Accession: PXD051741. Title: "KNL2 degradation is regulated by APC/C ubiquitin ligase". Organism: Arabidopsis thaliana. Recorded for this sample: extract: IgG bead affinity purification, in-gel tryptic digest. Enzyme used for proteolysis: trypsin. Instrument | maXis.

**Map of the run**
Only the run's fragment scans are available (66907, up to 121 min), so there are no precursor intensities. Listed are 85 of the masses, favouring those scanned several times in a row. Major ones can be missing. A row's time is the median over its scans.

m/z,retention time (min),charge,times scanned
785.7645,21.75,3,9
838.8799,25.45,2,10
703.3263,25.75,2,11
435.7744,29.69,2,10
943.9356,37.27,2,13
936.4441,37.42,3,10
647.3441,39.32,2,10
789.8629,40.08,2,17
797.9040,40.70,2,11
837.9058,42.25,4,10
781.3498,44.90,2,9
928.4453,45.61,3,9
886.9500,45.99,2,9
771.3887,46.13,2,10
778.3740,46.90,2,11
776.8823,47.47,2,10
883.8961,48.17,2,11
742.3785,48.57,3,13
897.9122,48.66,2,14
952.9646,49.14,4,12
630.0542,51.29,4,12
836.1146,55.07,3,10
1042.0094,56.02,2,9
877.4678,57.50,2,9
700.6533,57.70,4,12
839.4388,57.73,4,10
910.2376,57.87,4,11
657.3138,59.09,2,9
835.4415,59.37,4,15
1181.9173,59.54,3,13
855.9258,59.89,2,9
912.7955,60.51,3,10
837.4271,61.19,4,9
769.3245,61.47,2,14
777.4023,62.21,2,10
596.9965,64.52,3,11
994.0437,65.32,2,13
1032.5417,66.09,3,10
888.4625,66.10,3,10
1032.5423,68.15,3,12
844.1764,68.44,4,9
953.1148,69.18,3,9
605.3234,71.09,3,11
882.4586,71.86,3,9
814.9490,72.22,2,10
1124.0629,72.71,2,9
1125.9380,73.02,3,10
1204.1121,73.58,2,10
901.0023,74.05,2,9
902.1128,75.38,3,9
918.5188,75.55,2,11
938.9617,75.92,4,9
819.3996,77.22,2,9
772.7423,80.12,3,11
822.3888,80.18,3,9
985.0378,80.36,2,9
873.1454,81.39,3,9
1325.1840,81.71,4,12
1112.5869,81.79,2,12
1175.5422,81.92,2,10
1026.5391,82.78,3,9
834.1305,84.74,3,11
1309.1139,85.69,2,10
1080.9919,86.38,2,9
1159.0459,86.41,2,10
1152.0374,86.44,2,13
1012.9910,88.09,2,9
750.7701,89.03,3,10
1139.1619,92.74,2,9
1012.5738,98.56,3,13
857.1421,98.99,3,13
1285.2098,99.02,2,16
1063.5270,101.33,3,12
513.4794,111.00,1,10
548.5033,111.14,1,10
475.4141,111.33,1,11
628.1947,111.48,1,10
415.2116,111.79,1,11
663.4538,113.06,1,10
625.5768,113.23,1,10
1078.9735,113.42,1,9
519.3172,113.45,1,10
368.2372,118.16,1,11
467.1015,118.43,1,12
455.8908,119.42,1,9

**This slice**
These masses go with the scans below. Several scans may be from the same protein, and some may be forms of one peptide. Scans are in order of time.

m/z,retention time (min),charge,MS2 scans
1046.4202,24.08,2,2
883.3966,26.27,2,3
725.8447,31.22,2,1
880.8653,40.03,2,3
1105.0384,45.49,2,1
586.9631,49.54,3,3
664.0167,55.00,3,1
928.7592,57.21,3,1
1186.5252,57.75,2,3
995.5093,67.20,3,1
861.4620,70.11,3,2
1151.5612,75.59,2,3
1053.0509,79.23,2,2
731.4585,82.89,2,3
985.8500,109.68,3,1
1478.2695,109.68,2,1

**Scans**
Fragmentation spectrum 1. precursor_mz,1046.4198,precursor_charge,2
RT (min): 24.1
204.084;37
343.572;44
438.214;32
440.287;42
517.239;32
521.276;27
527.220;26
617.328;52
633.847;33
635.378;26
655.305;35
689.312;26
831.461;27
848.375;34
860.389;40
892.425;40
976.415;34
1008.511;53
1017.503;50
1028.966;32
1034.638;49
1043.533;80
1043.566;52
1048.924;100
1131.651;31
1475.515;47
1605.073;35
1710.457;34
Call: NQENRDEDDDEDALEER - tentative
Source protein: Microfibril-associated protein-like (MPI7.7, Q9FKN6), if the peptide is right
Fragment assignments: {"617.33": "y5", "976.42": "y8", "1475.52": "b12"}

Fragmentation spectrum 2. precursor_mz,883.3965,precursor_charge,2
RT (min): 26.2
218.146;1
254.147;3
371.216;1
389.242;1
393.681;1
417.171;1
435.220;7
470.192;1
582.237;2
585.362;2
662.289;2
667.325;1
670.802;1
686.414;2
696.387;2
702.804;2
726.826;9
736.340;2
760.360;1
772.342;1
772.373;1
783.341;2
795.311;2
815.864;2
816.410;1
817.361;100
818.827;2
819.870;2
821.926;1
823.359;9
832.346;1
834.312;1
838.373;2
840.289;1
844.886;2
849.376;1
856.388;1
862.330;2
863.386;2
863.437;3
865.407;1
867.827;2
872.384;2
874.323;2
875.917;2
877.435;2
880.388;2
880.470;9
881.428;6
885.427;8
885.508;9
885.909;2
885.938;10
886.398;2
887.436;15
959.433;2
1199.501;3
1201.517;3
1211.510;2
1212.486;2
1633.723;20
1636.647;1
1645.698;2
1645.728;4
Call: no confident match

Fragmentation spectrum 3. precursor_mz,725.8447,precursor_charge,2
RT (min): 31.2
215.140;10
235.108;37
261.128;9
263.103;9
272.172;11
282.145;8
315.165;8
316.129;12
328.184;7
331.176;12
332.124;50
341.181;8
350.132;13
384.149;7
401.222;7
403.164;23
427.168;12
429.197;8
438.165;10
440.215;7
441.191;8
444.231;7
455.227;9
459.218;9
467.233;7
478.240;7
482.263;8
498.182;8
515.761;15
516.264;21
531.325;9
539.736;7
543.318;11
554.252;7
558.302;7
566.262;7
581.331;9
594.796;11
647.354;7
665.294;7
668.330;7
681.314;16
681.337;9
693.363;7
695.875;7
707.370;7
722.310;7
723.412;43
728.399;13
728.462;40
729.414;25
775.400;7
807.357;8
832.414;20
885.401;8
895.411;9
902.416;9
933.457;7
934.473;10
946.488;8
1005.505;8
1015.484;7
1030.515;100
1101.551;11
Call: DFSAPTGEDRLDK - confident
Source protein: Microfibril-associated protein-like (MPI7.7, Q9FKN6)
Fragment assignments: {"235.11": "a2", "263.10": "b2", "332.12": "b3-H2O", "350.13": "b3", "403.16": "b4-H2O", "467.23": "y8 2+", "515.76": "y9 2+", "531.33": "y4", "594.80": "y11 2+", "668.33": "y12 2+", "775.40": "y6", "832.41": "y7", "933.46": "y8", "1030.52": "y9", "1101.55": "y10"}

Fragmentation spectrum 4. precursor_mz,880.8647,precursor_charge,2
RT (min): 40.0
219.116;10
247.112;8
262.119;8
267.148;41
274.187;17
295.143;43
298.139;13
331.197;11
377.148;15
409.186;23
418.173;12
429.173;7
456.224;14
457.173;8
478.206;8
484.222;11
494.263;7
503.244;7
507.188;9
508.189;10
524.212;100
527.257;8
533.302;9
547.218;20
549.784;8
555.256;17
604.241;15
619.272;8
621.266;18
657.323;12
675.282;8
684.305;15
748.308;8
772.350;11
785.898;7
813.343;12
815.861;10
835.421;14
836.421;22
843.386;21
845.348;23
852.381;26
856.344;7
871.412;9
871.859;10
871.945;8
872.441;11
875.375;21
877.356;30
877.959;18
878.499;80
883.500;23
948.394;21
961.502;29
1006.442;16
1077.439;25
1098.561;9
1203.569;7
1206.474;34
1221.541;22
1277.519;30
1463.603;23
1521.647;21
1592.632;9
Call: APEWAEEAEEDDDVR - confident
Source protein: Microfibril-associated protein-like (MPI7.7, Q9FKN6)
Fragment assignments: {"274.19": "y2", "298.14": "b3", "456.22": "a4", "484.22": "b4", "555.26": "b5", "619.27": "y5", "684.31": "b6", "748.31": "y6", "813.34": "b7", "845.35": "y14 2+", "871.86": "precursor-H2O 2+", "877.36": "y7", "948.39": "y8", "1077.44": "y9", "1206.47": "y10", "1277.52": "y11", "1463.60": "y12", "1592.63": "y13"}

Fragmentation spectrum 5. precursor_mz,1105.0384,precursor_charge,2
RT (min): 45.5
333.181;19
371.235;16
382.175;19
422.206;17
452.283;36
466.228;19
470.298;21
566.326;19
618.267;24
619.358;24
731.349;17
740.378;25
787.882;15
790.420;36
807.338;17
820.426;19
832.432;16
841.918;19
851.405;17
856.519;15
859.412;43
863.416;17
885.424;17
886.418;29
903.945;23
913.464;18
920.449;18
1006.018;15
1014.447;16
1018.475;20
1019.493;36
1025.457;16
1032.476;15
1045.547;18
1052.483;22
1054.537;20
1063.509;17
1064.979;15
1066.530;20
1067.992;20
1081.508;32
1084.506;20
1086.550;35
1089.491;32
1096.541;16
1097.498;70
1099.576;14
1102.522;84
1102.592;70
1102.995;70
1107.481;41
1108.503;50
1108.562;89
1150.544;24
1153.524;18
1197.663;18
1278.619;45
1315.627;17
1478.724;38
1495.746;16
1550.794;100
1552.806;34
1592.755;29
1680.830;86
Call: VSESSGALSLQSGSEGNSPFIR - fairly confident
Source protein: WRKY transcription factor 1 (WRKY1, Q9SI37)
Fragment assignments: {"618.27": "b7", "619.36": "y5", "731.35": "b8", "787.88": "y15-NH3 2+", "790.42": "y7", "903.95": "y18 2+", "913.46": "b10-H2O", "1063.51": "y10", "1096.54": "precursor-NH3 2+", "1150.54": "y11", "1278.62": "y12", "1478.72": "y14"}

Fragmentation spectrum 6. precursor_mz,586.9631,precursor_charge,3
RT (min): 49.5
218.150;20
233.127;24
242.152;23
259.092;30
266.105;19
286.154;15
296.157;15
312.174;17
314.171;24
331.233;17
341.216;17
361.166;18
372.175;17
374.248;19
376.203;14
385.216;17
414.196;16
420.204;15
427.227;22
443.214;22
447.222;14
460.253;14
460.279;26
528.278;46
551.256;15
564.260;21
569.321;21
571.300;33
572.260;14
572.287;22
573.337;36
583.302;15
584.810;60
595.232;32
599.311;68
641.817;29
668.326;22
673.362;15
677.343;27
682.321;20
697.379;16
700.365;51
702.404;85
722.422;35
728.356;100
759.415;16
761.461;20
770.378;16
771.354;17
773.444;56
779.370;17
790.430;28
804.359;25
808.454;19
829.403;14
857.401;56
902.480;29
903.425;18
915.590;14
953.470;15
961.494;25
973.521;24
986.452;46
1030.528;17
Call: ERLEAEEEALEELAK - confident
Source protein: Microfibril-associated protein-like (MPI7.7, Q9FKN6)
Fragment assignments: {"218.15": "y2", "286.15": "b2", "314.17": "int(LEA)", "331.23": "y3", "372.18": "int(LEE)", "420.20": "b7-H2O 2+", "443.21": "int(LEAE)", "460.28": "y4", "528.28": "b4", "571.30": "y5-H2O", "572.29": "y5-NH3", "599.31": "b5", "700.37": "a6", "702.40": "y6", "728.36": "b6", "773.44": "y7", "829.40": "a7", "857.40": "b7", "902.48": "y8", "986.45": "b8"}

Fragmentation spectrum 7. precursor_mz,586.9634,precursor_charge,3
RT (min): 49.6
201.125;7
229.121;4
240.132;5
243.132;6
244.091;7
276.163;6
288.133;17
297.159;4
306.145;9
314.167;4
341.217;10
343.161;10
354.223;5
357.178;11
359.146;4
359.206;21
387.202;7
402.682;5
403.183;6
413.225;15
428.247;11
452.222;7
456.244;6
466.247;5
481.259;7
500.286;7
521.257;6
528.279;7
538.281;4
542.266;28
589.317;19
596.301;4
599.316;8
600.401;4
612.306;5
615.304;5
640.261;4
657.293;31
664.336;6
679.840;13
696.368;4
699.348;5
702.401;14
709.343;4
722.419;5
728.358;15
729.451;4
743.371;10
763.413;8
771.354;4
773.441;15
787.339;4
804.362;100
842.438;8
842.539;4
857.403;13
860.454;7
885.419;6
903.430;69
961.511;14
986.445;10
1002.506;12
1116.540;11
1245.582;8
The same precursor as scan 6 and at about the same time. Shared peaks include scan 6's b4, b5, b6, b7, b8, y6 and y7.
Call: ERLEAEEEALEELAK - confident
Source protein: Microfibril-associated protein-like (MPI7.7, Q9FKN6)
Fragment assignments: {"201.13": "y2-NH3", "500.29": "a4", "528.28": "b4", "589.32": "y5", "599.32": "b5", "702.40": "y6", "728.36": "b6", "773.44": "y7", "857.40": "b7", "986.45": "b8"}

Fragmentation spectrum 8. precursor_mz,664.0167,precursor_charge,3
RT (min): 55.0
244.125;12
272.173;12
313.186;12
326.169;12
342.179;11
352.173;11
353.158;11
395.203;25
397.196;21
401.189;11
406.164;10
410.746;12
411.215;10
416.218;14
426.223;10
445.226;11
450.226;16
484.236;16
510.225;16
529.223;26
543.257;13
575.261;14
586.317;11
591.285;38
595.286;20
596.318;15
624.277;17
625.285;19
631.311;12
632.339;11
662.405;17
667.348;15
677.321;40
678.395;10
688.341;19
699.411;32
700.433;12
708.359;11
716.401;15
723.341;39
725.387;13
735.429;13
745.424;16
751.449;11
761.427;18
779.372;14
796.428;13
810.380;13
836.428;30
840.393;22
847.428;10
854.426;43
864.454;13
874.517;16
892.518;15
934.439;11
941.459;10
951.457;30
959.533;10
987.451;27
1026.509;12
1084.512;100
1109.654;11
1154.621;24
Call: IVVHTQTLFDIVNDGYR - confident
Source protein: WRKY transcription factor 1 (WRKY1, Q9SI37)
Fragment assignments: {"395.20": "y3", "510.23": "y4", "624.28": "y5", "678.40": "b6", "723.34": "y6", "761.43": "b7-H2O", "836.43": "y7", "874.52": "b8-H2O", "892.52": "b8", "934.44": "y8-NH3", "951.46": "y8", "1154.62": "b10"}

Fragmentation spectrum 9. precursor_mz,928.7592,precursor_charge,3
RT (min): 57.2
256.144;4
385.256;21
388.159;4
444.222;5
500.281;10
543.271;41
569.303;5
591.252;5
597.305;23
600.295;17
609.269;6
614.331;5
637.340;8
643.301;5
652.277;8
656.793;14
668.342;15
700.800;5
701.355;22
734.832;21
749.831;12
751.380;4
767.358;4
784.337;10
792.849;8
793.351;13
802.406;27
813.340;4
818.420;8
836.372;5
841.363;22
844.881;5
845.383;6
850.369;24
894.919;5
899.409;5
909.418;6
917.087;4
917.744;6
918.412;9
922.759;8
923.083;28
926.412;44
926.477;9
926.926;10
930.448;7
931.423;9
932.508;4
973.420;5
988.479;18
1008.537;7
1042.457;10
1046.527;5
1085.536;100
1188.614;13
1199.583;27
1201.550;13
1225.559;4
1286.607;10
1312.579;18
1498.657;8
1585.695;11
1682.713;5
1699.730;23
Call: WTHLVNEDTTDWSNPWTSNDPLR - confident
Source protein: Microfibril-associated protein-like (MPI7.7, Q9FKN6)
Fragment assignments: {"385.26": "y3", "388.16": "int(WSN)", "500.28": "y4", "543.27": "y9 2+", "597.31": "y5-NH3", "600.30": "y10 2+", "614.33": "y5", "637.34": "b5", "656.79": "b11 2+", "701.36": "y6", "749.83": "b12 2+", "751.38": "b6", "784.34": "b13-H2O 2+", "793.35": "b13 2+", "802.41": "y7", "836.37": "y14-NH3 2+", "841.36": "b14-H2O 2+", "844.88": "y14 2+", "845.38": "y14 2+ isotope", "850.37": "b14 2+", "922.76": "precursor-H2O 3+", "923.08": "precursor-NH3 3+", "988.48": "y8", "1042.46": "b17 2+", "1085.54": "y9", "1199.58": "y10", "1286.61": "y11", "1312.58": "b11", "1498.66": "b12", "1585.70": "b13", "1682.71": "b14-NH3", "1699.73": "b14"}

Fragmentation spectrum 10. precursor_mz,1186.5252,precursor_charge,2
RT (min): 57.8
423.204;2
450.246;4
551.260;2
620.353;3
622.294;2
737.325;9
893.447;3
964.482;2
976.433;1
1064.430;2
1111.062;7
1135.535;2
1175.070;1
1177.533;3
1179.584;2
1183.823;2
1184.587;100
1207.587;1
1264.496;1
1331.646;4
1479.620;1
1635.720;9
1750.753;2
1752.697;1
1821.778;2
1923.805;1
Call: GAFFQADPDDEAGSAGTDGIFQR - confident
Source protein: Microfibril-associated protein-like (MPI7.7, Q9FKN6)
Fragment assignments: {"423.20": "b4", "450.25": "y3", "551.26": "b5", "620.35": "y5", "622.29": "b6", "737.33": "b7", "893.45": "y8", "964.48": "y9", "1064.43": "b10", "1177.53": "precursor-H2O 2+", "1179.58": "y12", "1264.50": "b12", "1479.62": "b15", "1635.72": "y16", "1750.75": "y17", "1752.70": "b18", "1821.78": "y18"}

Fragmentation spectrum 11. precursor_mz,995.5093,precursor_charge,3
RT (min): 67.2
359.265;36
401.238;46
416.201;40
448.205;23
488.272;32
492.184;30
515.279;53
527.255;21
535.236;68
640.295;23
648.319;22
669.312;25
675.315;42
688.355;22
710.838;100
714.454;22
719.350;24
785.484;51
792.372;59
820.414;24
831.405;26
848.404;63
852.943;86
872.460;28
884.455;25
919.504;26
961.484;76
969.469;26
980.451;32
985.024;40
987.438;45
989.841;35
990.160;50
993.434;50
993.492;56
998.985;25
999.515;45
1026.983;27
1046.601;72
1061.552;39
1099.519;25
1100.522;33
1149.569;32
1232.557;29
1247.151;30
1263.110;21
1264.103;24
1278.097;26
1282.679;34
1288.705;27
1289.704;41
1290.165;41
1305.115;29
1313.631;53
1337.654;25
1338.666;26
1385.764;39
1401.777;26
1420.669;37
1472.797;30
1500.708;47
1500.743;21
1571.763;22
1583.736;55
Call: unassigned

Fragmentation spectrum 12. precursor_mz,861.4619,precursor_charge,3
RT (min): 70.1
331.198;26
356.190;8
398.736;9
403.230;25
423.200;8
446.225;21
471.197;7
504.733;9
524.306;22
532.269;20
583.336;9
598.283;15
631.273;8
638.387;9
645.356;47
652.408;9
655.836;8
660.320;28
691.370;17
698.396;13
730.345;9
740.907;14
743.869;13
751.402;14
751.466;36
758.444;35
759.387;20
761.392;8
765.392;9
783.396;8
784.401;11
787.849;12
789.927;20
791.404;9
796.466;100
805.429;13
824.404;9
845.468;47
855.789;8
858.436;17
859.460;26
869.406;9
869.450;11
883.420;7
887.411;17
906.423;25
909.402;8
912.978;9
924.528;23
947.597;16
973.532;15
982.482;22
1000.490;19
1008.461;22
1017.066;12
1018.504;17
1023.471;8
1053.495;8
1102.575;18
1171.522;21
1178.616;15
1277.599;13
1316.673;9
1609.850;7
Call: VKPELALPVMSTDVEQSILEDLR - confident
Source protein: Transcription initiation factor TFIID subunit 5 (TAF5, Q6S7B0)
Fragment assignments: {"403.23": "y3", "524.31": "int(PELAL)", "532.27": "y4", "583.34": "b11 2+", "631.27": "int(PVMSTD)", "638.39": "b6", "645.36": "y5", "691.37": "b13 2+", "740.91": "b14 2+", "743.87": "y13-H2O 2+", "751.47": "b7", "758.44": "y6", "805.43": "b15 2+", "845.47": "y7", "855.79": "precursor-NH3 3+", "869.45": "b16 2+", "912.98": "b17 2+", "947.60": "b9", "973.53": "y8", "1017.07": "b19-H2O 2+", "1102.58": "y9", "1316.67": "y11", "1609.85": "b15"}
Apparently also in the isolation window: DGLGSSVGDVLPNVGSSLQPGGSLLPR/3 at m/z 860.12, with y8 796.47, b10 887.41, y9 924.53, b11 1000.49

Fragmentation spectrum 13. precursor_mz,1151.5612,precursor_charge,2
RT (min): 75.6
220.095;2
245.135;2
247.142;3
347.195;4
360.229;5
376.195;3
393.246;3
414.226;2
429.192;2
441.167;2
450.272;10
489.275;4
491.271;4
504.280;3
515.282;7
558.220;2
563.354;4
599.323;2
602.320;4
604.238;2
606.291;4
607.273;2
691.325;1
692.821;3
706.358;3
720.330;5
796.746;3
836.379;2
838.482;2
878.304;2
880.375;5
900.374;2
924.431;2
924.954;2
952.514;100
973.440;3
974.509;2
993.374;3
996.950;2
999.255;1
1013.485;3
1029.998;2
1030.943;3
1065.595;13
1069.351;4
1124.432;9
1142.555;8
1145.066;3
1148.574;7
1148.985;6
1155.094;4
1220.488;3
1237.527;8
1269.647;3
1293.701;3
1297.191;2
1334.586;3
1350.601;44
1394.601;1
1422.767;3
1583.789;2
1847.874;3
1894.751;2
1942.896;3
Call: VFIMDNC(cam)EDIIPEYLGFVK - confident
Source protein: Heat shock protein 90-2 (HSP90-2, P55737) (or a close relative)
Fragment assignments: {"247.14": "b2", "360.23": "b3", "393.25": "y3", "450.27": "y4", "491.27": "b4", "563.35": "y5", "606.29": "b5", "720.33": "b6", "880.38": "b7", "952.51": "y8", "1065.60": "y9", "1124.43": "b9", "1142.56": "precursor-H2O 2+", "1220.49": "b10-NH3", "1237.53": "b10", "1293.70": "y11", "1350.60": "b11", "1422.77": "y12", "1942.90": "y16"}

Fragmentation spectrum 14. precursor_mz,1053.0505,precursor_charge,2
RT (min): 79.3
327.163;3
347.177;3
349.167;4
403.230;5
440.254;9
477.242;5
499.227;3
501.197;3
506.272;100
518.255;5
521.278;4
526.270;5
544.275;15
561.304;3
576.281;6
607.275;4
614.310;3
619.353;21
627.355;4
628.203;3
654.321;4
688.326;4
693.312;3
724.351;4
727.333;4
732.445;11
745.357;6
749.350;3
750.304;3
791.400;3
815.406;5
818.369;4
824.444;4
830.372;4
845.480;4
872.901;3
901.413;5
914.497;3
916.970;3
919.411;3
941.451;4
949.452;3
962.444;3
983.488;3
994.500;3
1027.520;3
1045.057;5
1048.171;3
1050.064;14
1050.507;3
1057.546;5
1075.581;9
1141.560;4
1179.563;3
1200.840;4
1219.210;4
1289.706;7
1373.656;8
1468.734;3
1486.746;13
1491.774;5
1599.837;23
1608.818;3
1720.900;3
Call: LGSQLDMATLDDLLIPSFR - fairly confident
Source protein: BTB/POZ domain-containing protein At5g48800 (At5g48800, Q9FKB6)
Fragment assignments: {"506.27": "y4", "614.31": "b6", "619.35": "y5", "727.33": "b7-H2O", "732.45": "y6", "745.36": "b7", "1075.58": "y9", "1289.71": "y11", "1373.66": "b13", "1468.73": "b14-H2O", "1486.75": "b14", "1491.77": "y13", "1599.84": "b15"}

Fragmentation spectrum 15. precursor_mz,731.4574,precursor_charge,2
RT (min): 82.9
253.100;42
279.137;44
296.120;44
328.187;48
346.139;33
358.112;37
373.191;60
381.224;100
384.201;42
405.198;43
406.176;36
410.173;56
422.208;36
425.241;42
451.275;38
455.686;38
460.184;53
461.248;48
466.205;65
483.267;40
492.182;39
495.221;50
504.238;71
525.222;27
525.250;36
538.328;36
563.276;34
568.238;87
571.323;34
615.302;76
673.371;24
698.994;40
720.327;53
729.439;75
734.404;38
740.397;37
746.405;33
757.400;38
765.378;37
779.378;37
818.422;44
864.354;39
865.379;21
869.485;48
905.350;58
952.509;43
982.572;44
Call: no reliable match

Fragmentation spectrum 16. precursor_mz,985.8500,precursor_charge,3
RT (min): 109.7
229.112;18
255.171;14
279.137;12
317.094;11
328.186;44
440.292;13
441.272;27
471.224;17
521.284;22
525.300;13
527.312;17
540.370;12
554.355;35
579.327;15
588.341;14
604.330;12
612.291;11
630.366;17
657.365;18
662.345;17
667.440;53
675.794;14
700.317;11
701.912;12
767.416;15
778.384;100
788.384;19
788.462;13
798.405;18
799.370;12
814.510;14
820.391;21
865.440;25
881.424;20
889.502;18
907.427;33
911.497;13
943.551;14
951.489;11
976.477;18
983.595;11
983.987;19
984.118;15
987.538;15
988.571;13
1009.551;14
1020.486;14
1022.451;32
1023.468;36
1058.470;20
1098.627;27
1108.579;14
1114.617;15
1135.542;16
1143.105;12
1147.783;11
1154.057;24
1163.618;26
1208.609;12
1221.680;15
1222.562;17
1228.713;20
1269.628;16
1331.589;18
Call: DLVLLLFETALLTSGFSLDEPNTFGSR - fairly confident
Source protein: Heat shock protein 90-2 (HSP90-2, P55737) (or a close relative)
Fragment assignments: {"328.19": "b3", "441.27": "b4", "554.36": "b5", "667.44": "b6", "778.38": "y7", "814.51": "b7", "907.43": "y8", "943.55": "b8", "1022.45": "y9", "1135.54": "y10", "1222.56": "y11", "1228.71": "b11"}

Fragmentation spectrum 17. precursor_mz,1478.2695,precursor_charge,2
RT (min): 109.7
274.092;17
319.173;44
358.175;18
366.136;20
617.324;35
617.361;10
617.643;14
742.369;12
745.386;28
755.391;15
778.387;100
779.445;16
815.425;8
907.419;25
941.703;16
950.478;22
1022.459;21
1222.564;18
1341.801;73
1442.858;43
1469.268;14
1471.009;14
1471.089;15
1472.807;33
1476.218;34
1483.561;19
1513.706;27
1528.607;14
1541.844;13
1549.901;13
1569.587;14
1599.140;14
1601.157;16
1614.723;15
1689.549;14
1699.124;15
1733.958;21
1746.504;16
Same neutral mass as scan 16, at another charge and at about the same time. The peaks in common include that scan's y7, y8, y9 and y11.
Call: DLVLLLFETALLTSGFSLDEPNTFGSR - fairly confident
Source protein: Heat shock protein 90-2 (HSP90-2, P55737) (or a close relative)
Fragment assignments: {"319.17": "y3", "778.39": "y7", "907.42": "y8", "1022.46": "y9", "1222.56": "y11", "1341.80": "b12", "1442.86": "b13", "1469.27": "precursor-H2O 2+", "1513.71": "y14", "1614.72": "y15", "1733.96": "b16"}

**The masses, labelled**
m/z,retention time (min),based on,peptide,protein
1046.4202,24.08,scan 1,NQENRDEDDDEDALEER (uncertain),"MPI7.7, if the peptide is right"
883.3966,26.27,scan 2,unknown,-
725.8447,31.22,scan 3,DFSAPTGEDRLDK,MPI7.7
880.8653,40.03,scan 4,APEWAEEAEEDDDVR,MPI7.7
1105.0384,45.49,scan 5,VSESSGALSLQSGSEGNSPFIR,WRKY1
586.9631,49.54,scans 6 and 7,ERLEAEEEALEELAK,MPI7.7
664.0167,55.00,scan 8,IVVHTQTLFDIVNDGYR,WRKY1
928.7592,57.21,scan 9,WTHLVNEDTTDWSNPWTSNDPLR,MPI7.7
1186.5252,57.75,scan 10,GAFFQADPDDEAGSAGTDGIFQR,MPI7.7
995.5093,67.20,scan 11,unknown,-
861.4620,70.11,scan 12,VKPELALPVMSTDVEQSILEDLR,TAF5
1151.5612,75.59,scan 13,VFIMDNC(cam)EDIIPEYLGFVK,HSP90-2 (or a close relative)
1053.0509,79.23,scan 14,LGSQLDMATLDDLLIPSFR,At5g48800
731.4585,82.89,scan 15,unknown,-
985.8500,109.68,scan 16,DLVLLLFETALLTSGFSLDEPNTFGSR,HSP90-2 (or a close relative)
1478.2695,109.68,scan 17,DLVLLLFETALLTSGFSLDEPNTFGSR,HSP90-2 (or a close relative)

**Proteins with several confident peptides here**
- Scans 3, 4, 6, 7, 9 and 10: 5 peptides of Microfibril-associated protein-like (MPI7.7, Q9FKN6). These scans cover residues 35-49, 198-212, 330-365 and 385-407 of its 435 residues. Scan 1 may belong here too.
- Scans 5 and 8: 2 peptides of WRKY transcription factor 1 (WRKY1, Q9SI37). These scans cover residues 85-106 and 295-311 of its 487 residues.
- Scans 13, 16 and 17: 2 peptides of Heat shock protein 90-2 (HSP90-2, P55737). These scans cover residues 339-357 and 632-658 of its 699 residues. Each could also come from a close relative.